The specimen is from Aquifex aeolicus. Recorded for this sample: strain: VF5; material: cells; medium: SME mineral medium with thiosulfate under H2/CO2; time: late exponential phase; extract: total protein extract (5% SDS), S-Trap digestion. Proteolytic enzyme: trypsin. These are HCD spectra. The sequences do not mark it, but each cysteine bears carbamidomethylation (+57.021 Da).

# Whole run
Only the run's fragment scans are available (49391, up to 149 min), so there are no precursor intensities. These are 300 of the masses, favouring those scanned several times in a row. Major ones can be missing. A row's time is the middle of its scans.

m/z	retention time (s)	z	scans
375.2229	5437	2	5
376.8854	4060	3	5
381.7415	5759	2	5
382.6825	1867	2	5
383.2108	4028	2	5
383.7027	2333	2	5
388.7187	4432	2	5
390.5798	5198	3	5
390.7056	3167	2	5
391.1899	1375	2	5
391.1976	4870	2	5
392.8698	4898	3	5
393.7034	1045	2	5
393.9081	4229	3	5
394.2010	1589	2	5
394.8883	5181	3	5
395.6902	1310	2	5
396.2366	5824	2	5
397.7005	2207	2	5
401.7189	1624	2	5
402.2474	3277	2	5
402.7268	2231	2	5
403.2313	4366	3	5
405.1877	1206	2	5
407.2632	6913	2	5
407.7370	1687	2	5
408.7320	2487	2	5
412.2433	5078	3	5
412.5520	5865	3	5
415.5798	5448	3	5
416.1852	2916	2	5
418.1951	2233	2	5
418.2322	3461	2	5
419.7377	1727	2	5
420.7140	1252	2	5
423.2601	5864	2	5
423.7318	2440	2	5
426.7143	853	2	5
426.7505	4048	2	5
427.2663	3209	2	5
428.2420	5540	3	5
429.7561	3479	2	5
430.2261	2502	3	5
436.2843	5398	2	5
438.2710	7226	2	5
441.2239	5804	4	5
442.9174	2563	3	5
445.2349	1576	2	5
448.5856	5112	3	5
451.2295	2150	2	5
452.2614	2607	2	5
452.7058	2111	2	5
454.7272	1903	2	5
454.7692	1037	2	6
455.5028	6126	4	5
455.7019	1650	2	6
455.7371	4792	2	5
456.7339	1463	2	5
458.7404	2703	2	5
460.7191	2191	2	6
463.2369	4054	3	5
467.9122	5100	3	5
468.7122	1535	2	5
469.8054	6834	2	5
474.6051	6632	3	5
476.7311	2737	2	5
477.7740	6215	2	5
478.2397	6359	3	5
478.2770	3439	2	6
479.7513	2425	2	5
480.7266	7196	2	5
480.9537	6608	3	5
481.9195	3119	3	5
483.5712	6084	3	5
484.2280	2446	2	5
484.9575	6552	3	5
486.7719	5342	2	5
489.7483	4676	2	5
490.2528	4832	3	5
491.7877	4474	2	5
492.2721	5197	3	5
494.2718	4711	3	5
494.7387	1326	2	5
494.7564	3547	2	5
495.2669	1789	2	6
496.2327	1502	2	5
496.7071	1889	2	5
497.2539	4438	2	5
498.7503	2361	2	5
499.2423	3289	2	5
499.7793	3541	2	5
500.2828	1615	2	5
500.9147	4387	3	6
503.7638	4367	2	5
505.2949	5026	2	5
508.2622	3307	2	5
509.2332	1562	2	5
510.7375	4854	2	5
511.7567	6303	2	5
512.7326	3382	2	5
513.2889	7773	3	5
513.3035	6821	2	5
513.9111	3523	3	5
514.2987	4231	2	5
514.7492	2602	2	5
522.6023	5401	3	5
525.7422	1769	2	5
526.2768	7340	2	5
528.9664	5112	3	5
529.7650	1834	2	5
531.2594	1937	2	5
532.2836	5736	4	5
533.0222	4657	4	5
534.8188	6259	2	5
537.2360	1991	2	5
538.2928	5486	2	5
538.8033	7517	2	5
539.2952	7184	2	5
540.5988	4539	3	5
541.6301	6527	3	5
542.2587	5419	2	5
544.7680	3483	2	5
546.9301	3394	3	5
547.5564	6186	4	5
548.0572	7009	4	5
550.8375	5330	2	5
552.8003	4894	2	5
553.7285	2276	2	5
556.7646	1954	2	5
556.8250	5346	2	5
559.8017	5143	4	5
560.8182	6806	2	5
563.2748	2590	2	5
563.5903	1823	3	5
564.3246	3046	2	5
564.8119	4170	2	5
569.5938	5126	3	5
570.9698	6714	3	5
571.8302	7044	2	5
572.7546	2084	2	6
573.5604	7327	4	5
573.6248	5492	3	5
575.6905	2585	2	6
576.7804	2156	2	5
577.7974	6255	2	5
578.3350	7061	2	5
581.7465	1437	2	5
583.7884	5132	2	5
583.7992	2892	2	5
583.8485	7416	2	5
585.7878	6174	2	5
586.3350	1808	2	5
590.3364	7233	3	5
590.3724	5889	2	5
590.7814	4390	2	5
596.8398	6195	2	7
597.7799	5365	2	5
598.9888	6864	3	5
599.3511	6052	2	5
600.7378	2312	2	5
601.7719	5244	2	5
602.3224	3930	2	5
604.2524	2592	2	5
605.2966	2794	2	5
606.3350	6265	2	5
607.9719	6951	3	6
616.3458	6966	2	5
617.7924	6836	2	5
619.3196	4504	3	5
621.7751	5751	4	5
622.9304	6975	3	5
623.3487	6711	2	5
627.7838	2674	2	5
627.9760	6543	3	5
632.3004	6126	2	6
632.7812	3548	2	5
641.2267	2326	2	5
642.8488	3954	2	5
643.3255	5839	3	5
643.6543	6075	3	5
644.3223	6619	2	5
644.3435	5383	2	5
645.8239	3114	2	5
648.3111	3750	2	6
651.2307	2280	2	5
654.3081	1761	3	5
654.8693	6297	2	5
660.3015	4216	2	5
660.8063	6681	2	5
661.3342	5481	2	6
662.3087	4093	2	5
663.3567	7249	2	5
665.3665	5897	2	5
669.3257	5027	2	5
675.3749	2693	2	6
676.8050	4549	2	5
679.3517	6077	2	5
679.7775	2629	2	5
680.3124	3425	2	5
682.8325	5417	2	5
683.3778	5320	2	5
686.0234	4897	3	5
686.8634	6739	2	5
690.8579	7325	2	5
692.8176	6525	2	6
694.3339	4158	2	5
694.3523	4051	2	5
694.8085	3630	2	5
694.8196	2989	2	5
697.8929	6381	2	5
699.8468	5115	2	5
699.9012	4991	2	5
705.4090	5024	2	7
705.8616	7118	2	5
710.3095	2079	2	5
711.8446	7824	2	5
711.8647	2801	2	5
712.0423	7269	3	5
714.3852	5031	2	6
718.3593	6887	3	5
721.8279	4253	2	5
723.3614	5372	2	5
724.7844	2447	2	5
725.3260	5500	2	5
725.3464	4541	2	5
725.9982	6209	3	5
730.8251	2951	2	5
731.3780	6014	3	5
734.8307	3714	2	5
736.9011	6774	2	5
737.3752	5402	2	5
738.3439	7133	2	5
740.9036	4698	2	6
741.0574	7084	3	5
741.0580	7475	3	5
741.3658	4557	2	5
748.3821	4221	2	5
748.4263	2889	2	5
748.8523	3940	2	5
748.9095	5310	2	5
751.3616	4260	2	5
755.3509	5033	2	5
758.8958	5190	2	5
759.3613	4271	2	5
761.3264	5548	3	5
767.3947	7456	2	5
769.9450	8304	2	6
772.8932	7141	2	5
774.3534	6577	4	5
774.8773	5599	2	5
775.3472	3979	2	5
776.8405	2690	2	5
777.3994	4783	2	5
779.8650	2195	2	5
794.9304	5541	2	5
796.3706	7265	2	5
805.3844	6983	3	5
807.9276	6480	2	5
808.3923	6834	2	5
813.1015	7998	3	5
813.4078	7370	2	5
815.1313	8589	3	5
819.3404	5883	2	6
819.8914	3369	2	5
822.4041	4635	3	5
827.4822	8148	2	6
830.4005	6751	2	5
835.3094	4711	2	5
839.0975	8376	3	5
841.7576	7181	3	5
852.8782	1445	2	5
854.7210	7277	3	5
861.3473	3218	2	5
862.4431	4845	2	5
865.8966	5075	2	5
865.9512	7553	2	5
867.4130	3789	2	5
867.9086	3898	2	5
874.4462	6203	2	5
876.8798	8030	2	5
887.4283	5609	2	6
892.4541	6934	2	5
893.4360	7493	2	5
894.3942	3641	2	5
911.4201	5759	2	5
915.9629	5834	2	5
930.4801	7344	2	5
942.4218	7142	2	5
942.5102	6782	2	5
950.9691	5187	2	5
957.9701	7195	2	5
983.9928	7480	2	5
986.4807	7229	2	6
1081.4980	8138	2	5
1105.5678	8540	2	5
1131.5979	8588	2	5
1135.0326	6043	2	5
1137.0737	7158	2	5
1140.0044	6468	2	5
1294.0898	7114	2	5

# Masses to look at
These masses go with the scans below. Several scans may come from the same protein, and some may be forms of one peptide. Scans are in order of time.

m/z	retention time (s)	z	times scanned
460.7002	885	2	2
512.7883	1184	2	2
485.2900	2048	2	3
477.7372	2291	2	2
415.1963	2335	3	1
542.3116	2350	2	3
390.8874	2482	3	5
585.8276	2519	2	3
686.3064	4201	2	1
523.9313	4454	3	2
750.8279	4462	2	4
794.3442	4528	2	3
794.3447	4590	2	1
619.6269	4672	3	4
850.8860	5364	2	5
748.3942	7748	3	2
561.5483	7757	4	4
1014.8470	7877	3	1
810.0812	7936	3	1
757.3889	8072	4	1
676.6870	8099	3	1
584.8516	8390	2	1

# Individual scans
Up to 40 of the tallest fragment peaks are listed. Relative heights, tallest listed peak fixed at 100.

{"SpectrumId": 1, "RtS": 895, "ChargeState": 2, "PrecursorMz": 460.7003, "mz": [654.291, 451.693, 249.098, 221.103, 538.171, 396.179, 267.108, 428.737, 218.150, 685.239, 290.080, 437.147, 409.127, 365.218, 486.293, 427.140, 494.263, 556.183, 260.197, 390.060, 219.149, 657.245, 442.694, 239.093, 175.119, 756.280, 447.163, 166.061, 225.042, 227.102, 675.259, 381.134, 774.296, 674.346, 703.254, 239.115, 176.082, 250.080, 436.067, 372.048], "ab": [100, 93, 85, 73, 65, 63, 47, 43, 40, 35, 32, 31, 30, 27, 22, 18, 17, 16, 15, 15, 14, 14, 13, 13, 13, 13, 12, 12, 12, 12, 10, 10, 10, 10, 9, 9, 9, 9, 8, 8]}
ID: EHCEFAK - very high, 99%
Peaks accounted for: 218.150 is y2 +AK; 365.218 is y3 +F; 494.263 is y4 +E; 654.291 is y5 +C; 396.179 is y6(2+) +H; 267.108 is b2 +EH; 427.140 is b3 +C; 556.183 is b4 +E; 703.254 is b5 +F; 774.296 is b6 +A; 249.098 is b2-H2O; 409.127 is b3-H2O; 538.171 is b4-H2O; 685.239 is b5-H2O; 756.280 is b6-H2O; 239.115 is a2; 675.259 is a5; 451.693 is precursor-H2O(2+); 290.080 is CE internal; 437.147 is CEF internal

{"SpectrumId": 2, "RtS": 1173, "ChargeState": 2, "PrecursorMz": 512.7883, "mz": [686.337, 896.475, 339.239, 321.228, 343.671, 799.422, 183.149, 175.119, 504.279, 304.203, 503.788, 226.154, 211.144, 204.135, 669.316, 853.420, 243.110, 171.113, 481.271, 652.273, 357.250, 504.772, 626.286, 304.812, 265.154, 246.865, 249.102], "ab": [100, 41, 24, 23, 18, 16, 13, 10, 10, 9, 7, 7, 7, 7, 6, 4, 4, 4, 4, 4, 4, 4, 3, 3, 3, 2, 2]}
ID: KPIPGYGHR - very high, 99%
Peaks accounted for: 175.119 is y1 +R; 686.337 is y6; 343.671 is y6(2+); 799.422 is y7 +I; 896.475 is y8 +P; 226.154 is b2 +KP; 339.239 is b3 +I; 669.316 is y6-NH3; 321.228 is b3-H2O; 504.279 is precursor-NH3(2+); 183.149 is PI-CO internal; 211.144 is PI internal

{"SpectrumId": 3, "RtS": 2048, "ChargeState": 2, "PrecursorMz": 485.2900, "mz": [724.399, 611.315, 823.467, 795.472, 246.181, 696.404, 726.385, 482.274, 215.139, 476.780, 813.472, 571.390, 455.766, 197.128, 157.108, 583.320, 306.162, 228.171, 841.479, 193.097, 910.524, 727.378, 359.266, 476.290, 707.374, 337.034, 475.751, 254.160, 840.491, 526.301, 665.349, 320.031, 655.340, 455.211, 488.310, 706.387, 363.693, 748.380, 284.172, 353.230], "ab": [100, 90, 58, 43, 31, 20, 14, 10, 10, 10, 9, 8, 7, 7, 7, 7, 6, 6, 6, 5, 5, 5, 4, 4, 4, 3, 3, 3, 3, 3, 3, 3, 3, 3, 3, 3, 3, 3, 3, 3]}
ID: RPVEEIVK - very high, 99%
Peaks accounted for: 246.181 is y2 +VK; 359.266 is y3 +I; 488.310 is y4 +E; 813.472 is y7 +PVE; 254.160 is b2 +RP; 353.230 is b3 +V; 482.274 is b4 +E; 611.315 is b5 +E; 306.162 is b5(2+); 724.399 is b6 +I; 823.467 is b7 +V; 228.171 is y2-H2O; 706.387 is b6-H2O; 707.374 is b6-NH3; 583.320 is a5; 696.404 is a6; 795.472 is a7; 476.780 is precursor-NH3(2+); 197.128 is PV internal; 455.211 is PVEE internal

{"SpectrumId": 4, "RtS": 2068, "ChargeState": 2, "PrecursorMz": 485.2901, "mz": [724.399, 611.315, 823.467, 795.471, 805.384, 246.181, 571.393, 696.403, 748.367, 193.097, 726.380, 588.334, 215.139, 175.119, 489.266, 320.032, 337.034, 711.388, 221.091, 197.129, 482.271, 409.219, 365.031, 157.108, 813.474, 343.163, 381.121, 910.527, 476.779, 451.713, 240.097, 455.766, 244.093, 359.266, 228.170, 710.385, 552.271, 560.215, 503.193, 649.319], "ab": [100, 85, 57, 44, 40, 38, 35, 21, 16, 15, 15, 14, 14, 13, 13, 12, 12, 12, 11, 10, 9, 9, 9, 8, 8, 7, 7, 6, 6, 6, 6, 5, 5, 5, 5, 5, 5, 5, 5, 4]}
The same precursor as scan 3 and at about the same time. Recurring here: that scan's b4, b5, b6, b7, y2, y3 and y7.
ID: RPVEEIVK - very high, 98%
Peaks accounted for: 246.181 is y2 +VK; 359.266 is y3 +I; 813.474 is y7; 482.271 is b4; 611.315 is b5 +E; 724.399 is b6 +I; 823.467 is b7 +V; 228.170 is y2-H2O; 696.403 is a6; 795.471 is a7; 476.779 is precursor-NH3(2+); 197.129 is PV internal

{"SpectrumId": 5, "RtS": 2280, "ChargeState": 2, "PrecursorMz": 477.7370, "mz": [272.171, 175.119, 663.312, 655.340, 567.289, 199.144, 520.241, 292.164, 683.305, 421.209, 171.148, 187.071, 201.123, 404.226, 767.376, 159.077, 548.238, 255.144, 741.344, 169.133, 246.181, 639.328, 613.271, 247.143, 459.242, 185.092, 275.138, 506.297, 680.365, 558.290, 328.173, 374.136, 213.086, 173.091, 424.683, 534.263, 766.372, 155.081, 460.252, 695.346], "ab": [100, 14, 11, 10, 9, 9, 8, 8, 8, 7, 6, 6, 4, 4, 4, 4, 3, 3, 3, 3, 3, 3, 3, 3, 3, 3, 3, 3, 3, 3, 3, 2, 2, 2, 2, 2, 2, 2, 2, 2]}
ID: YKEFDPR - high, 85%
Peaks accounted for: 175.119 is y1 +R; 272.171 is y2 +P; 534.263 is y4 +FD; 663.312 is y5 +E; 292.164 is b2 +YK; 421.209 is b3 +E; 683.305 is b5 +FD; 255.144 is y2-NH3; 275.138 is b2-NH3; 185.092 is DP-CO internal; 213.086 is DP internal; 520.241 is KEFD internal

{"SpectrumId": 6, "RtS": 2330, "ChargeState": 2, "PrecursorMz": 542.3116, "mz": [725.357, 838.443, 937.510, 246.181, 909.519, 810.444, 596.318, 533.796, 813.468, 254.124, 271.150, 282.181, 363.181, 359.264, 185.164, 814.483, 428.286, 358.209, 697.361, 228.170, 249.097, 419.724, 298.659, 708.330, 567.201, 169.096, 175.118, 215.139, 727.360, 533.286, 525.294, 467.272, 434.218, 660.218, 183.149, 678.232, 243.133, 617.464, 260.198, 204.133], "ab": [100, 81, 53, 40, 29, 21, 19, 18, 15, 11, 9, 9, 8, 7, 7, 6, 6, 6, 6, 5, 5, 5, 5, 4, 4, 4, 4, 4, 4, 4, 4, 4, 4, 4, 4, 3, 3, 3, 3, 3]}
Against scan 4, this peptide measures about 114.04 Da heavier. The peaks in common include that scan's y2, y3 and y7. Shifted by that mass: scan 4's b4 to 596.318 (b5 here), b5 to 725.357 (b6 here), b6 to 838.443 (b7 here), b7 to 937.510 (b8 here).
ID: NRPVEEIVK - very high, 99%
Peaks accounted for: 246.181 is y2 +VK; 359.264 is y3 +I; 813.468 is y7; 271.150 is b2 +NR; 467.272 is b4 +PV; 596.318 is b5 +E; 298.659 is b5(2+); 725.357 is b6 +E; 363.181 is b6(2+); 838.443 is b7 +I; 419.724 is b7(2+); 937.510 is b8 +V; 228.170 is y2-H2O; 254.124 is b2-NH3; 708.330 is b6-NH3; 697.361 is a6; 810.444 is a7; 909.519 is a8; 533.796 is precursor-NH3(2+); 215.139 is EI-CO internal; 243.133 is EI internal

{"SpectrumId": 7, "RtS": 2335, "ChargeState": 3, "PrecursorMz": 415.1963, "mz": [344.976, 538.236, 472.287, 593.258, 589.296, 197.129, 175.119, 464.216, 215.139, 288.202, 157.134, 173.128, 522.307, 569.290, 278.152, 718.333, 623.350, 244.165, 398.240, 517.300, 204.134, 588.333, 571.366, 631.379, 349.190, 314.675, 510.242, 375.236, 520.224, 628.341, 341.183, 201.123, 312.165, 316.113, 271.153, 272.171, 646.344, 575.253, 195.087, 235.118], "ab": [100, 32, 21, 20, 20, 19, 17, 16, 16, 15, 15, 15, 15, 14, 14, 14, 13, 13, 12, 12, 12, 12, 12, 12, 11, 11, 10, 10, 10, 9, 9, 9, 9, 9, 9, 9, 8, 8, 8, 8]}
ID: GSAHGGALEDAMK - high, 90%
Peaks accounted for: 278.152 is y2 +MK; 349.190 is y3 +A; 464.216 is y4 +D; 593.258 is y5 +E; 538.236 is b7; 575.253 is y5-H2O; 520.224 is b7-H2O; 510.242 is a7

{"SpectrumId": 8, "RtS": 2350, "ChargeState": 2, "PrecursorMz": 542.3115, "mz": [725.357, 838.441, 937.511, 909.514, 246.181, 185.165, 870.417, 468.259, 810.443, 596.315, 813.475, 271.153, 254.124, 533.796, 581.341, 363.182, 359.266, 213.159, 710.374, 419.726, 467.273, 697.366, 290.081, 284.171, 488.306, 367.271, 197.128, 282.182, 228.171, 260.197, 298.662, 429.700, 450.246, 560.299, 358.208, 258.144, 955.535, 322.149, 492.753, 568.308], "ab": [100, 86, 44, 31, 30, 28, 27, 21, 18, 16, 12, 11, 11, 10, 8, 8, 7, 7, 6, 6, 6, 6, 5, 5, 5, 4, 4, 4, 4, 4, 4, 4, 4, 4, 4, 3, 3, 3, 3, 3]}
The same precursor as scan 6 and at about the same time. Shared peaks include that scan's b6, b6(2+), b7, b7(2+), b8, y2, y3 and y7.
ID: NRPVEEIVK - very high, 99%
Peaks accounted for: 246.181 is y2 +VK; 359.266 is y3 +I; 488.306 is y4 +E; 813.475 is y7 +PVE; 271.153 is b2 +NR; 467.273 is b4 +PV; 596.315 is b5 +E; 298.662 is b5(2+); 725.357 is b6 +E; 363.182 is b6(2+); 838.441 is b7 +I; 419.726 is b7(2+); 937.511 is b8 +V; 228.171 is y2-H2O; 254.124 is b2-NH3; 450.246 is b4-NH3; 697.366 is a6; 810.443 is a7; 909.514 is a8; 533.796 is precursor-NH3(2+); 185.165 is IV-CO internal; 197.128 is PV internal; 213.159 is IV internal

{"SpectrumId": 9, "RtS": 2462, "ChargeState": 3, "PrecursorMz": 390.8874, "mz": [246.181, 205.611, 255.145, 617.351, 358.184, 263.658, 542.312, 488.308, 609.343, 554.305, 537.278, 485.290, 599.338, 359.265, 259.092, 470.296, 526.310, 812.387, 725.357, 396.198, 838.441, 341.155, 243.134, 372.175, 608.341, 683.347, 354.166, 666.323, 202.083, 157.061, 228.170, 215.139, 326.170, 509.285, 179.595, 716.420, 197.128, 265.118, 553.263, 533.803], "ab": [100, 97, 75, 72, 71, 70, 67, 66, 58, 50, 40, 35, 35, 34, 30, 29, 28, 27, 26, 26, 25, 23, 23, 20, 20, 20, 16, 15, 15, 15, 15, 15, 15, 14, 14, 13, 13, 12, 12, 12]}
Relative to scan 6, this peptide measures about 87.03 Da heavier. Shared peaks include scan 6's y2 and y3. Moved by the same mass: that scan's b2 to 358.184 (b3 here), b4 to 554.305 (b5 here), b5 to 683.347 (b6 here), b6 to 812.387 (b7 here).
ID: SNRPVEEIVK - very high, 99%
Peaks accounted for: 246.181 is y2 +VK; 359.265 is y3 +I; 488.308 is y4 +E; 617.351 is y5 +E; 716.420 is y6 +V; 485.290 is y8(2+) +RP; 542.312 is y9(2+) +N; 202.083 is b2 +SN; 358.184 is b3 +R; 179.595 is b3(2+); 554.305 is b5 +PV; 683.347 is b6 +E; 812.387 is b7 +E; 228.170 is y2-H2O; 470.296 is y4-H2O; 599.338 is y5-H2O; 533.803 is y9-NH3(2+); 341.155 is b3-NH3; 537.278 is b5-NH3; 666.323 is b6-NH3; 526.310 is a5; 197.128 is PV internal; 215.139 is EI-CO internal; 243.134 is EI internal; 259.092 is EE internal; 326.170 is PVE internal; 354.166 is EEI-H2O internal; 372.175 is EEI internal

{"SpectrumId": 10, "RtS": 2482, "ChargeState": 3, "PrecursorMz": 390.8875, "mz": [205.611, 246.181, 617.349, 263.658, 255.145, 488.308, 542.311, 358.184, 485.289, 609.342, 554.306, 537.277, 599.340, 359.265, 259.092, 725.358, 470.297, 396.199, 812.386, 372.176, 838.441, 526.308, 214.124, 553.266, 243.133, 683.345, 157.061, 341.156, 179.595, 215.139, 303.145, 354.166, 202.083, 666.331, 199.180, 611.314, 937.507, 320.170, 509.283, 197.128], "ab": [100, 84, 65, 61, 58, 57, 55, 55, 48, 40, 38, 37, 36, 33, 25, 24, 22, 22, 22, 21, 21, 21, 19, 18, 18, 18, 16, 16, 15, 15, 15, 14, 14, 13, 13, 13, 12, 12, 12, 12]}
The same precursor as scan 9 and at about the same time. The peaks in common include that scan's b6, b7, y2, y3, y4, y5, y8(2+) and y9(2+).
ID: SNRPVEEIVK - very high, 99%
Peaks accounted for: 246.181 is y2 +VK; 359.265 is y3 +I; 488.308 is y4 +E; 617.349 is y5 +E; 485.289 is y8(2+) +RPV; 542.311 is y9(2+) +N; 202.083 is b2 +SN; 358.184 is b3 +R; 179.595 is b3(2+); 554.306 is b5 +PV; 683.345 is b6 +E; 812.386 is b7 +E; 470.297 is y4-H2O; 599.340 is y5-H2O; 341.156 is b3-NH3; 537.277 is b5-NH3; 526.308 is a5; 197.128 is PV internal; 215.139 is EI-CO internal; 243.133 is EI internal; 259.092 is EE internal; 354.166 is EEI-H2O internal; 372.176 is EEI internal

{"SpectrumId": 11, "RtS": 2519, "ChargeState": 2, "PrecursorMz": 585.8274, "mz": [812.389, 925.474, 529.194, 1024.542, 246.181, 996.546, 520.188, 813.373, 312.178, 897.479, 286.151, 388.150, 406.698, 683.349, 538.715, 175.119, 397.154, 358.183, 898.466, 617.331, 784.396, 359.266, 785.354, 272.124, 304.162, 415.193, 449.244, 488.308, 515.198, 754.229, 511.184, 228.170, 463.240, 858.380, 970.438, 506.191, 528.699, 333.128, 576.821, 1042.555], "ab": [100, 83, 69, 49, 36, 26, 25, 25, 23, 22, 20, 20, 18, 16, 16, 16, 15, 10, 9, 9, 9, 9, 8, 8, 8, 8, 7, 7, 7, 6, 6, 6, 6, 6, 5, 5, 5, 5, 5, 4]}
The same neutral mass as scan 9, at another charge. Recurring here: that scan's b3, b6, b7, y2, y3 and y4.
ID: SNRPVEEIVK - very high, 99%
Peaks accounted for: 246.181 is y2 +VK; 359.266 is y3 +I; 488.308 is y4 +E; 358.183 is b3 +SNR; 683.349 is b6 +PVE; 812.389 is b7 +E; 406.698 is b7(2+); 925.474 is b8 +I; 463.240 is b8(2+); 1024.542 is b9 +V; 228.170 is y2-H2O; 784.396 is a7; 897.479 is a8; 996.546 is a9; 576.821 is precursor-H2O(2+)

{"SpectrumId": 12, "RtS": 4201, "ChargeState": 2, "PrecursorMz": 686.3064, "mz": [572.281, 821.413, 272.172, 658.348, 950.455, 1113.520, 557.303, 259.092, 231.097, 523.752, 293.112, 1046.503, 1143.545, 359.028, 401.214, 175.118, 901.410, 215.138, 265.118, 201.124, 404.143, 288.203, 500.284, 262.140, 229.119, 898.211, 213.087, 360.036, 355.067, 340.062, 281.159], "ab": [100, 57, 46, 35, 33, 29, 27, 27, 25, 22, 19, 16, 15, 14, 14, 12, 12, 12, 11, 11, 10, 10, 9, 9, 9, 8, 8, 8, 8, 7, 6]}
ID: EEYEYTGVEPR - very high, 99%
Peaks accounted for: 175.118 is y1 +R; 272.172 is y2 +P; 401.214 is y3 +E; 500.284 is y4 +V; 557.303 is y5 +G; 658.348 is y6 +T; 821.413 is y7 +Y; 950.455 is y8 +E; 1113.520 is y9 +Y; 259.092 is b2 +EE; 404.143 is b3-H2O; 231.097 is a2; 201.124 is VE-CO internal; 229.119 is VE internal; 265.118 is YT internal; 293.112 is EY internal

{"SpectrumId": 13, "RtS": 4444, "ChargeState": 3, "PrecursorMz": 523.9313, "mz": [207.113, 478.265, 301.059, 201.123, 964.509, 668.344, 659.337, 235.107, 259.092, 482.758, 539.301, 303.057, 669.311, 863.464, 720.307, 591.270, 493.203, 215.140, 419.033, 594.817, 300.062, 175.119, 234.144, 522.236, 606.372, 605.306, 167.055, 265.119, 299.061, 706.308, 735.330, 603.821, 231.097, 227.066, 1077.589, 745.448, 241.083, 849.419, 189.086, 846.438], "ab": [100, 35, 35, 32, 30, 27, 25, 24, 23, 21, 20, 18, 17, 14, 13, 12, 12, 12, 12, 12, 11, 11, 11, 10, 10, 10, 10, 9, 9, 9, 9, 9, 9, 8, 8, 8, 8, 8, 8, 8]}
ID: AYEELTQEKPFSK - very high, 99%
Peaks accounted for: 234.144 is y2 +SK; 478.265 is y4 +PF; 863.464 is y7 +QEK; 964.509 is y8 +T; 482.758 is y8(2+); 1077.589 is y9 +L; 539.301 is y9(2+); 603.821 is y10(2+) +E; 668.344 is y11(2+) +E; 235.107 is b2 +AY; 846.438 is y7-NH3; 594.817 is y10-H2O(2+); 659.337 is y11-H2O(2+); 207.113 is a2; 215.140 is LT internal; 231.097 is EE-CO internal; 241.083 is EE-H2O internal; 259.092 is EE internal

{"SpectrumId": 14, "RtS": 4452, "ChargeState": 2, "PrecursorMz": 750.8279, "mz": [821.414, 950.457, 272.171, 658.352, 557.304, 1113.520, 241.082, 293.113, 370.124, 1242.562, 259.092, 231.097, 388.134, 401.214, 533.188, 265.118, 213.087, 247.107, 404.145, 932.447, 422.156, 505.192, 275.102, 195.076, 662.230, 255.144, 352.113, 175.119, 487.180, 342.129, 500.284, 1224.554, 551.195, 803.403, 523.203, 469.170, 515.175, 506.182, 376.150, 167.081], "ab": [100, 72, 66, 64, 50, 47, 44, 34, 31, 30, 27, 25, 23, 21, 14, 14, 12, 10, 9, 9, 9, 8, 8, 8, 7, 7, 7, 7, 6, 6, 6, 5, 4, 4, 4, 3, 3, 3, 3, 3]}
Against scan 12, this peptide measures about 129.04 Da heavier. The peaks in common include that scan's y2, y3, y4, y5, y6, y7, y8 and y9.
ID: EEEYEYTGVEPR - very high, 99%
Peaks accounted for: 175.119 is y1 +R; 272.171 is y2 +P; 401.214 is y3 +E; 500.284 is y4 +V; 557.304 is y5 +G; 658.352 is y6 +T; 821.414 is y7 +Y; 950.457 is y8 +E; 1113.520 is y9 +Y; 1242.562 is y10 +E; 259.092 is b2 +EE; 388.134 is b3 +E; 551.195 is b4 +Y; 255.144 is y2-NH3; 803.403 is y7-H2O; 932.447 is y8-H2O; 1224.554 is y10-H2O; 241.082 is b2-H2O; 370.124 is b3-H2O; 533.188 is b4-H2O; 662.230 is b5-H2O; 231.097 is a2; 523.203 is a4; 247.107 is YT-H2O internal; 265.118 is YT internal; 275.102 is EY-H2O internal; 293.113 is EY internal; 404.145 is EEY-H2O internal; 422.156 is EEY internal

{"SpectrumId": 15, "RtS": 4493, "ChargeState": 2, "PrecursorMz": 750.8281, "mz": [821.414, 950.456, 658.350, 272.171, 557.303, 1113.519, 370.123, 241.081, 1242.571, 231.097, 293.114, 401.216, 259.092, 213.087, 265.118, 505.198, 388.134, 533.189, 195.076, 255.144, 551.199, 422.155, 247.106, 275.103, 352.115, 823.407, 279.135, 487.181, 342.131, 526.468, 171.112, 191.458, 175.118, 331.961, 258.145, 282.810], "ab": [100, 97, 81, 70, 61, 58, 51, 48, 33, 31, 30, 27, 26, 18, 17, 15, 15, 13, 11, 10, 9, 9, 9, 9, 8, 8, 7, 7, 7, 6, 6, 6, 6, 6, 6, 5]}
Same precursor as scan 14. The peaks in common include that scan's y2, y3, y5, y6, y7, y8, y9 and y10.
ID: EEEYEYTGVEPR - very high, 99%
Peaks accounted for: 175.118 is y1 +R; 272.171 is y2 +P; 401.216 is y3 +E; 557.303 is y5 +GV; 658.350 is y6 +T; 821.414 is y7 +Y; 950.456 is y8 +E; 1113.519 is y9 +Y; 1242.571 is y10 +E; 259.092 is b2 +EE; 388.134 is b3 +E; 551.199 is b4 +Y; 255.144 is y2-NH3; 241.081 is b2-H2O; 370.123 is b3-H2O; 533.189 is b4-H2O; 231.097 is a2; 247.106 is YT-H2O internal; 258.145 is TGV internal; 265.118 is YT internal; 275.103 is EY-H2O internal; 293.114 is EY internal; 422.155 is EEY internal

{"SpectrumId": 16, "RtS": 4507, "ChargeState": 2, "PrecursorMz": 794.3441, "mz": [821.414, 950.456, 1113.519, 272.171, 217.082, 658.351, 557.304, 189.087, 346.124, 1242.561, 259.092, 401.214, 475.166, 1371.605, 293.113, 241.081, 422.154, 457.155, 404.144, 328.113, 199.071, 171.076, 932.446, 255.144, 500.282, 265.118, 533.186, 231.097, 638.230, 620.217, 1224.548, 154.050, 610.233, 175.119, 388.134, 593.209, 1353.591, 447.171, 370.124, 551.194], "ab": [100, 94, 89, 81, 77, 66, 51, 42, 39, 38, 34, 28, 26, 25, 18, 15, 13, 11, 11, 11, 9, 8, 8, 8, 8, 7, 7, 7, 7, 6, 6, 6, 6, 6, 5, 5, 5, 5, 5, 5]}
Against scan 15, the neutral mass is about 87.03 Da heavier. Recurring here: scan 15's y2, y3, y5, y6, y7, y8, y9 and y10. Moved by the same mass: that scan's b2 to 346.124 (b3 here), b3 to 475.166 (b4 here), b4 to 638.230 (b5 here).
ID: SEEEYEYTGVEPR - very high, 99%
Peaks accounted for: 175.119 is y1 +R; 272.171 is y2 +P; 401.214 is y3 +E; 500.282 is y4 +V; 557.304 is y5 +G; 658.351 is y6 +T; 821.414 is y7 +Y; 950.456 is y8 +E; 1113.519 is y9 +Y; 1242.561 is y10 +E; 1371.605 is y11 +E; 217.082 is b2 +SE; 346.124 is b3 +E; 475.166 is b4 +E; 638.230 is b5 +Y; 255.144 is y2-NH3; 932.446 is y8-H2O; 1224.548 is y10-H2O; 1353.591 is y11-H2O; 199.071 is b2-H2O; 328.113 is b3-H2O; 457.155 is b4-H2O; 620.217 is b5-H2O; 189.087 is a2; 447.171 is a4; 610.233 is a5; 231.097 is EE-CO internal; 241.081 is EE-H2O internal; 259.092 is EE internal; 265.118 is YT internal; 293.113 is EY internal; 370.124 is EEE-H2O internal; 388.134 is EEE internal; 404.144 is EEY-H2O internal; 422.154 is EEY internal; 551.194 is EEEY internal

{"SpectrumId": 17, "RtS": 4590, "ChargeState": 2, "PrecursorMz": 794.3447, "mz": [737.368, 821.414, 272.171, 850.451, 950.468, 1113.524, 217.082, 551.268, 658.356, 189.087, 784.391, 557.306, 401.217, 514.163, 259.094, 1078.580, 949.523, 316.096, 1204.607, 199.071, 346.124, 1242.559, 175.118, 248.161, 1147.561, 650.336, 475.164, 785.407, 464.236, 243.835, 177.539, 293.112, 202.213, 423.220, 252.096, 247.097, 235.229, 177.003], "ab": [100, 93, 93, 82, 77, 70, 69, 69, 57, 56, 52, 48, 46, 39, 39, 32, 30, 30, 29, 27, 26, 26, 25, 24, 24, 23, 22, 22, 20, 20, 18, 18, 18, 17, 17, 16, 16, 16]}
Same precursor as scan 16. Shared peaks include scan 16's y2, y3, y5, y6, y7, y8, y9 and y10.
ID: SEEEYEYTGVEPR - very high, 99%
Peaks accounted for: 175.118 is y1 +R; 272.171 is y2 +P; 401.217 is y3 +E; 557.306 is y5 +GV; 658.356 is y6 +T; 821.414 is y7 +Y; 950.468 is y8 +E; 1113.524 is y9 +Y; 1242.559 is y10 +E; 217.082 is b2 +SE; 346.124 is b3 +E; 475.164 is b4 +E; 199.071 is b2-H2O; 189.087 is a2; 259.094 is EE internal; 293.112 is EY internal

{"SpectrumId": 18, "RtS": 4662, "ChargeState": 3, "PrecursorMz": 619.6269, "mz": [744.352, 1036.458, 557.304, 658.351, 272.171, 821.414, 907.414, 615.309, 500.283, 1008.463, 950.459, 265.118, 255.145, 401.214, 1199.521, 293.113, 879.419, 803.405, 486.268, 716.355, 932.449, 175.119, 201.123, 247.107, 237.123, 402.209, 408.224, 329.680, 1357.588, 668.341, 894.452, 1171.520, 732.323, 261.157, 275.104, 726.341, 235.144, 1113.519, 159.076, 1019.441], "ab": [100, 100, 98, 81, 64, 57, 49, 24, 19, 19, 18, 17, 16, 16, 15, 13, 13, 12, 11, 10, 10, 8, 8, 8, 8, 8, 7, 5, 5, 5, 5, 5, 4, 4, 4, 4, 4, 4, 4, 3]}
Compared with scan 17, the neutral mass is about 269.18 Da heavier. The peaks in common include that scan's y1, y2, y3, y5, y6, y7, y8 and y9. Shifted by that mass: that scan's b2 to 486.268 (b4 here), b3 to 615.309 (b5 here), b4 to 744.352 (b6 here).
ID: RLSEEEYEYTGVEPR - very high, 99%
Peaks accounted for: 175.119 is y1 +R; 272.171 is y2 +P; 401.214 is y3 +E; 500.283 is y4 +V; 557.304 is y5 +G; 658.351 is y6 +T; 329.680 is y6(2+); 821.414 is y7 +Y; 950.459 is y8 +E; 1113.519 is y9 +Y; 486.268 is b4; 615.309 is b5 +E; 744.352 is b6 +E; 907.414 is b7 +Y; 1036.458 is b8 +E; 1199.521 is b9 +Y; 1357.588 is b11 +TG; 255.145 is y2-NH3; 803.405 is y7-H2O; 402.209 is y7-H2O(2+); 932.449 is y8-H2O; 726.341 is b6-H2O; 716.355 is a6; 879.419 is a7; 1008.463 is a8; 1171.520 is a9; 159.076 is TG internal; 201.123 is LS internal; 237.123 is YT-CO internal; 247.107 is YT-H2O internal; 265.118 is YT internal; 275.104 is EY-H2O internal; 293.113 is EY internal

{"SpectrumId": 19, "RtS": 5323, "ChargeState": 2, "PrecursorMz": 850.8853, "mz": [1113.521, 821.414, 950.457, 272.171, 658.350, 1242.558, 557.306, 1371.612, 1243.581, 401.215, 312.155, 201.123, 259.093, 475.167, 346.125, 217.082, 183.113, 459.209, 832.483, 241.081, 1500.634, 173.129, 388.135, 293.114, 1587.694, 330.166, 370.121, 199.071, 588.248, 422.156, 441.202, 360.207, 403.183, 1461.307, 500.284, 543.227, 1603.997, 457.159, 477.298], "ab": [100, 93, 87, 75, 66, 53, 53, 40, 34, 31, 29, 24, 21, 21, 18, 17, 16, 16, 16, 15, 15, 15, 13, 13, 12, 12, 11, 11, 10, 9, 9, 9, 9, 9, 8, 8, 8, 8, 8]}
Compared with scan 17, this peptide measures about 113.08 Da heavier. The peaks in common include that scan's y2, y3, y5, y6, y7, y8, y9 and y10. Moved by the same mass: scan 17's b2 to 330.166 (b3 here), b3 to 459.209 (b4 here), b4 to 588.248 (b5 here).
ID: LSEEEYEYTGVEPR - very high, 99%
Peaks accounted for: 272.171 is y2 +PR; 401.215 is y3 +E; 500.284 is y4 +V; 557.306 is y5 +G; 658.350 is y6 +T; 821.414 is y7 +Y; 950.457 is y8 +E; 1113.521 is y9 +Y; 1242.558 is y10 +E; 1371.612 is y11 +E; 1500.634 is y12 +E; 1587.694 is y13 +S; 201.123 is b2 +LS; 330.166 is b3 +E; 459.209 is b4 +E; 588.248 is b5 +E; 183.113 is b2-H2O; 312.155 is b3-H2O; 441.202 is b4-H2O; 173.129 is a2; 199.071 is SE-H2O internal; 217.082 is SE internal; 241.081 is EE-H2O internal; 259.093 is EE internal; 293.114 is EY internal; 346.125 is SEE internal; 370.121 is EEE-H2O internal; 388.135 is EEE internal; 422.156 is EEY internal; 475.167 is SEEE internal

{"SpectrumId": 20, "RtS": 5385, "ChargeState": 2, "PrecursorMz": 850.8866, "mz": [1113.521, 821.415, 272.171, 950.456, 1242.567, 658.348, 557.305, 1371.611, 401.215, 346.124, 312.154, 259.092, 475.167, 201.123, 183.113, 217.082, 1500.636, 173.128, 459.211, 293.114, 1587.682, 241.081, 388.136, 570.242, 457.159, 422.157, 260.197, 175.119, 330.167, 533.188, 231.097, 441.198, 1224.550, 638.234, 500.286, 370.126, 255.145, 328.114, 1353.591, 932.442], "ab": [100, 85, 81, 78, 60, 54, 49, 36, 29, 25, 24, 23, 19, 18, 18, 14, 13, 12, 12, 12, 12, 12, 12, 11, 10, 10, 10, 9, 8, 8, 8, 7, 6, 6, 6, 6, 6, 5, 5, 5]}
Same precursor as scan 19. The peaks in common include scan 19's y6, y7, y8, y9, y10, y11, y12 and y13.
ID: LSEEEYEYTGVEPR - very high, 99%
Peaks accounted for: 175.119 is y1 +R; 272.171 is y2 +P; 401.215 is y3 +E; 500.286 is y4 +V; 557.305 is y5 +G; 658.348 is y6 +T; 821.415 is y7 +Y; 950.456 is y8 +E; 1113.521 is y9 +Y; 1242.567 is y10 +E; 1371.611 is y11 +E; 1500.636 is y12 +E; 1587.682 is y13 +S; 201.123 is b2 +LS; 330.167 is b3 +E; 459.211 is b4 +E; 255.145 is y2-NH3; 932.442 is y8-H2O; 1224.550 is y10-H2O; 1353.591 is y11-H2O; 183.113 is b2-H2O; 312.154 is b3-H2O; 441.198 is b4-H2O; 570.242 is b5-H2O; 173.128 is a2; 217.082 is SE internal; 231.097 is EE-CO internal; 241.081 is EE-H2O internal; 259.092 is EE internal; 293.114 is EY internal; 328.114 is SEE-H2O internal; 346.124 is SEE internal; 370.126 is EEE-H2O internal; 388.136 is EEE internal; 422.157 is EEY internal; 475.167 is SEEE internal

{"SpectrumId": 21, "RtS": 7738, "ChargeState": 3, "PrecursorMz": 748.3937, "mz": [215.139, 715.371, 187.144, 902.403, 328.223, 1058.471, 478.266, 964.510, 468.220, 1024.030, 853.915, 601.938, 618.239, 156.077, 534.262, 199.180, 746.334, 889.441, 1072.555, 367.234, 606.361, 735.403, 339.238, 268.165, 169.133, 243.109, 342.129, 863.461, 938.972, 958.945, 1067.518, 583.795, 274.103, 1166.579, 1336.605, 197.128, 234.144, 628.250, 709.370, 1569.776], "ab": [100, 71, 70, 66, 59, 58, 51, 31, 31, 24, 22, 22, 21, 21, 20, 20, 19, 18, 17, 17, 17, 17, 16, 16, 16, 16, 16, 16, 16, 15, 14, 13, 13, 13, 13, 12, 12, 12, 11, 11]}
Against scan 13, the neutral mass is about 673.39 Da heavier. Recurring here: scan 13's y2, y4, y7 and y8.
ID: VPGLVAHAYEELTQEKPFSK - very high, 99%
Peaks accounted for: 234.144 is y2 +SK; 478.266 is y4 +PF; 606.361 is y5 +K; 735.403 is y6 +E; 863.461 is y7 +Q; 964.510 is y8 +T; 1569.776 is y13; 853.915 is y14(2+) +H; 889.441 is y15(2+) +A; 938.972 is y16(2+) +V; 1024.030 is y18(2+) +GL; 1072.555 is y19(2+) +P; 715.371 is y19(3+); 197.128 is b2 +VP; 367.234 is b4 +GL; 1166.579 is b11; 583.795 is b11(2+); 169.133 is a2; 339.238 is a4; 268.165 is PGL internal

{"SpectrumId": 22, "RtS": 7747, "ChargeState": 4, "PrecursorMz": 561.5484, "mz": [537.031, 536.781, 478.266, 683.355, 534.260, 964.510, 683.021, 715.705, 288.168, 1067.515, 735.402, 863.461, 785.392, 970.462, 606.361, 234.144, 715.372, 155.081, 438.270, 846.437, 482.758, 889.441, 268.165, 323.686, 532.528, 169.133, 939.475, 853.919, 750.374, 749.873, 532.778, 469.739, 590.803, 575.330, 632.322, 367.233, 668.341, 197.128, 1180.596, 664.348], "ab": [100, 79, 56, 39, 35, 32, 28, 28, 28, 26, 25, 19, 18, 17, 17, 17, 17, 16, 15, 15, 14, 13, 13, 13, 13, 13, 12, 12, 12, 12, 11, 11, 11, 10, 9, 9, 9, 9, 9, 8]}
The same neutral mass as scan 21, at another charge and at about the same time. The peaks in common include scan 21's y4, y5, y6, y7, y8, y14(2+), y15(2+) and y19(3+).
ID: VPGLVAHAYEELTQEKPFSK - very high, 99%
Peaks accounted for: 234.144 is y2 +SK; 478.266 is y4 +PF; 606.361 is y5 +K; 735.402 is y6 +E; 863.461 is y7 +Q; 964.510 is y8 +T; 482.758 is y8(2+); 668.341 is y11(2+) +EEL; 749.873 is y12(2+) +Y; 785.392 is y13(2+) +A; 853.919 is y14(2+) +H; 889.441 is y15(2+) +A; 683.021 is y18(3+) +GLV; 715.372 is y19(3+) +P; 536.781 is y19(4+); 197.128 is b2 +VP; 367.233 is b4 +GL; 846.437 is y7-NH3; 169.133 is a2; 268.165 is PGL internal; 438.270 is PGLVA internal; 575.330 is PGLVAH internal; 537.031 is y19(4+) isotope; 683.355 is y18(3+) isotope; 715.705 is y19(3+) isotope; 750.374 is y12(2+) isotope

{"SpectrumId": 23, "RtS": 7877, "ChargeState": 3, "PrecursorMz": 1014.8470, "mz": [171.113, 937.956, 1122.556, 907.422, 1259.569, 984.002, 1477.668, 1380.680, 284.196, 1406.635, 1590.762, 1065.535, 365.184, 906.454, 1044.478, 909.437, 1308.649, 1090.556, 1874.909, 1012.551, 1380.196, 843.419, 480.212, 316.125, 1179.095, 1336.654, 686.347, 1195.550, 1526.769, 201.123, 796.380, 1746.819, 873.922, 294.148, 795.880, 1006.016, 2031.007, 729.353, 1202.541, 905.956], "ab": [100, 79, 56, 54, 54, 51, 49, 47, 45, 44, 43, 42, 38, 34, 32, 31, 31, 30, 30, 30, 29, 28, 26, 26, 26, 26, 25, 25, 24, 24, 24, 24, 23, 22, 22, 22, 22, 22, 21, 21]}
ID: AVISGGNSLNVGVGAGVLAFGSAHGGALEDAM(+15.99)K - very high, 99%
Peaks accounted for: 294.148 is y2 +M(+15.99)K; 365.184 is y3 +A; 480.212 is y4 +D; 907.422 is y9; 1044.478 is y10 +H; 1202.541 is y12 +SA; 1259.569 is y13 +G; 1406.635 is y14 +F; 1477.668 is y15 +A; 1590.762 is y16 +L; 795.880 is y16(2+); 873.922 is y18(2+) +GV; 909.437 is y19(2+) +A; 1874.909 is y20 +G; 937.956 is y20(2+); 2031.007 is y22 +GV; 1065.535 is y23(2+) +V; 1122.556 is y24(2+) +N; 1179.095 is y25(2+) +L; 1336.654 is y29(2+); 171.113 is b2 +AV; 284.196 is b3 +I; 686.347 is b8; 1012.551 is b11 +LNV; 843.419 is y9-CH4SO; 905.956 is y20-CH4SO(2+); 1090.556 is y24-CH4SO(2+); 201.123 is IS internal; 316.125 is SGGN internal; 796.380 is y16(2+) isotope; 906.454 is y20-CH4SO(2+) isotope

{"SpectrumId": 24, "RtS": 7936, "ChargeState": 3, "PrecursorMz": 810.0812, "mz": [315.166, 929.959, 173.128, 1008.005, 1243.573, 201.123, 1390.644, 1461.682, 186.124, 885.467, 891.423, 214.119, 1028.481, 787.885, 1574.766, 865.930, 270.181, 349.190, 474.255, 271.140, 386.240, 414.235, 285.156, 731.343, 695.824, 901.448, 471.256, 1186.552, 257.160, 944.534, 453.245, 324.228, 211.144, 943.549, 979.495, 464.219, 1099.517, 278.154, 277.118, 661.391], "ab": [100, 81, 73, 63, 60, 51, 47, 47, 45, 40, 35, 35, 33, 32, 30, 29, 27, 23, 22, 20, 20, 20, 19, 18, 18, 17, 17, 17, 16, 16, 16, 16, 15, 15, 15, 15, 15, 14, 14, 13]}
Against scan 7, the neutral mass is about 1184.65 Da heavier. The peaks in common include scan 7's y2, y3 and y4.
ID: SLNVGVGAGVLAFGSAHGGALEDAMK - very high, 99%
Peaks accounted for: 278.154 is y2 +MK; 349.190 is y3 +A; 464.219 is y4 +D; 891.423 is y9; 1028.481 is y10 +H; 1099.517 is y11 +A; 1186.552 is y12 +S; 1243.573 is y13 +G; 1390.644 is y14 +F; 695.824 is y14(2+); 1461.682 is y15 +A; 731.343 is y15(2+); 1574.766 is y16 +L; 787.885 is y16(2+); 865.930 is y18(2+) +GV; 901.448 is y19(2+) +A; 929.959 is y20(2+) +G; 979.495 is y21(2+) +V; 1008.005 is y22(2+) +G; 201.123 is b2 +SL; 315.166 is b3 +N; 414.235 is b4 +V; 471.256 is b5 +G; 453.245 is b5-H2O; 173.128 is a2; 386.240 is a4; 186.124 is NV-CO internal; 214.119 is NV internal; 270.181 is GVL internal; 271.140 is NVG internal; 285.156 is GVGA internal

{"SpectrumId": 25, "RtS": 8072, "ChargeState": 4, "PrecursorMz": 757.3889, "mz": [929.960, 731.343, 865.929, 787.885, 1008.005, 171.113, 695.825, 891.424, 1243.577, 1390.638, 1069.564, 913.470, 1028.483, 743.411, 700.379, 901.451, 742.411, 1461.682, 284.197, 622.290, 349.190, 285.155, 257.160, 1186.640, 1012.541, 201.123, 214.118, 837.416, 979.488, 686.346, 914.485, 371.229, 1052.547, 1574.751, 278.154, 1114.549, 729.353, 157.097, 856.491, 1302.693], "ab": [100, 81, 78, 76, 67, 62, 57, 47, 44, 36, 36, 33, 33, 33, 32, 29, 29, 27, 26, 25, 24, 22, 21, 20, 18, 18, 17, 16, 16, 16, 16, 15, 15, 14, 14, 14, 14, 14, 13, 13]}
Relative to scan 23, the neutral mass is about 15.99 Da lighter. The peaks in common include that scan's b2, b3, b8 and b11. Shifted by that mass: that scan's y2 to 278.154, y3 to 349.190, y9 to 891.424, y10 to 1028.483, y13 to 1243.577.
ID: AVISGGNSLNVGVGAGVLAFGSAHGGALEDAMK - very high, 99%
Peaks accounted for: 278.154 is y2 +MK; 349.190 is y3 +A; 891.424 is y9; 1028.483 is y10 +H; 1243.577 is y13 +GSA; 622.290 is y13(2+); 1390.638 is y14 +F; 695.825 is y14(2+); 1461.682 is y15 +A; 731.343 is y15(2+); 1574.751 is y16 +L; 787.885 is y16(2+); 837.416 is y17(2+) +V; 865.929 is y18(2+) +G; 901.451 is y19(2+) +A; 929.960 is y20(2+) +G; 979.488 is y21(2+) +V; 1008.005 is y22(2+) +G; 1114.549 is y24(2+) +NV; 171.113 is b2 +AV; 284.197 is b3 +I; 371.229 is b4 +S; 686.346 is b8; 913.470 is b10 +LN; 1012.541 is b11 +V; 1069.564 is b12 +G; 157.097 is VG internal; 201.123 is IS internal; 214.118 is NV internal; 285.155 is GVGA internal

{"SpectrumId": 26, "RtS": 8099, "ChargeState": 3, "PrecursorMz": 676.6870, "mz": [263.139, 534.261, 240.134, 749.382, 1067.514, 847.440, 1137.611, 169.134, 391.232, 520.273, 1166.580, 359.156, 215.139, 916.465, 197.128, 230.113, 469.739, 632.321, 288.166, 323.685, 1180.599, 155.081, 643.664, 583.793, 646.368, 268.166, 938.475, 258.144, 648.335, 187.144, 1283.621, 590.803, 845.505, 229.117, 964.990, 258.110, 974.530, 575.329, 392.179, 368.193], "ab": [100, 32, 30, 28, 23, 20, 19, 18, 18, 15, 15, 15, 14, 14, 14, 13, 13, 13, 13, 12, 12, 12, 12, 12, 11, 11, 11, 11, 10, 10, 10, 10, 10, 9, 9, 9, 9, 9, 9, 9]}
Against scan 21, this peptide measures about 215.12 Da lighter. Shared peaks include scan 21's b2, b11 and b11(2+). Moved by the same mass: that scan's y4 to 263.139 (y2 here), y5 to 391.232 (y3 here), y6 to 520.273 (y4 here), y7 to 648.335 (y5 here), y8 to 749.382 (y6 here).
ID: VPGLVAHAYEELTQEKPF - very high, 99%
Peaks accounted for: 263.139 is y2 +PF; 391.232 is y3 +K; 520.273 is y4 +E; 648.335 is y5 +Q; 749.382 is y6 +T; 1283.621 is y10; 916.465 is y16(2+); 964.990 is y17(2+) +P; 643.664 is y17(3+); 197.128 is b2 +VP; 1166.580 is b11; 583.793 is b11(2+); 169.134 is a2; 155.081 is PG internal; 187.144 is LT-CO internal; 215.139 is LT internal; 230.113 is TQ internal; 240.134 is EK-H2O internal; 258.110 is QE internal; 258.144 is EK internal; 268.166 is PGL internal; 359.156 is TQE internal; 575.329 is PGLVAH internal

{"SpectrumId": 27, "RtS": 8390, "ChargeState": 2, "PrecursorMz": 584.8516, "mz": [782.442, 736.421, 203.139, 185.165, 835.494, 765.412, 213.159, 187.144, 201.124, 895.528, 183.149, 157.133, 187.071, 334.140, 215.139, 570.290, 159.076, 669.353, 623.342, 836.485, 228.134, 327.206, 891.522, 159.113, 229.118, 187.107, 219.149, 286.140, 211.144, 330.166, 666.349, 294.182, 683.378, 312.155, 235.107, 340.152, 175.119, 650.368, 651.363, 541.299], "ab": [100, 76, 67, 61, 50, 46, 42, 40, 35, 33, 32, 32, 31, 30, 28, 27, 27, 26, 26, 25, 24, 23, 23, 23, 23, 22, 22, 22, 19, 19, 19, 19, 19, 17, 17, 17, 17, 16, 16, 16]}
ID: IVLNVDGAIAAI - moderate, 65%
Peaks accounted for: 203.139 is y2 +AI; 213.159 is b2 +IV; 782.442 is b8; 895.528 is b9 +I; 765.412 is b8-NH3; 185.165 is a2

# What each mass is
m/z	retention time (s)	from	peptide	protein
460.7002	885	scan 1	EHCEFAK	gltA
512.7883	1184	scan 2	KPIPGYGHR	gltA
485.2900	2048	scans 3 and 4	RPVEEIVK	gltA
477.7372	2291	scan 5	YKEFDPR	gltA
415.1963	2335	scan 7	GSAHGGALEDAMK	gltA
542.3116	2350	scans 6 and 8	NRPVEEIVK	gltA
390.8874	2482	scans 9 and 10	SNRPVEEIVK	gltA
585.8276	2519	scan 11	SNRPVEEIVK	gltA
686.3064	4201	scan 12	EEYEYTGVEPR	gltA
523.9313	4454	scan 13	AYEELTQEKPFSK	gltA
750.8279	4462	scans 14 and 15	EEEYEYTGVEPR	gltA
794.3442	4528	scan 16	SEEEYEYTGVEPR	gltA
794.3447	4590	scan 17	SEEEYEYTGVEPR	gltA
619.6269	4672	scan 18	RLSEEEYEYTGVEPR	gltA
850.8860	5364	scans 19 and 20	LSEEEYEYTGVEPR	gltA
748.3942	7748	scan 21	VPGLVAHAYEELTQEKPFSK	gltA
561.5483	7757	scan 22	VPGLVAHAYEELTQEKPFSK	gltA
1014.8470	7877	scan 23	AVISGGNSLNVGVGAGVLAFGSAHGGALEDAM(+15.99)K	gltA
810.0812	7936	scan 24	SLNVGVGAGVLAFGSAHGGALEDAMK	gltA
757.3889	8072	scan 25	AVISGGNSLNVGVGAGVLAFGSAHGGALEDAMK	gltA
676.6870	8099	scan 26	VPGLVAHAYEELTQEKPF	gltA
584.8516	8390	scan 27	IVLNVDGAIAAI (uncertain)	gltA, if the peptide is right

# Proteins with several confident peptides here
- Scans 1, 2, 3, 4, 5, 6, 7, 8, 9, 10, 11, 12, 13, 14, 15, 16, 17, 18, 19, 20, 21, 22, 23, 24, 25 and 26: 17 peptides of citrate synthase (unknown stereospecificity) (gltA, O66541). These scans cover residues 77-109, 117-126, 133-141, 143-149, 165-171 and 216-250 of its 259 residues. Scan 27 may belong here too.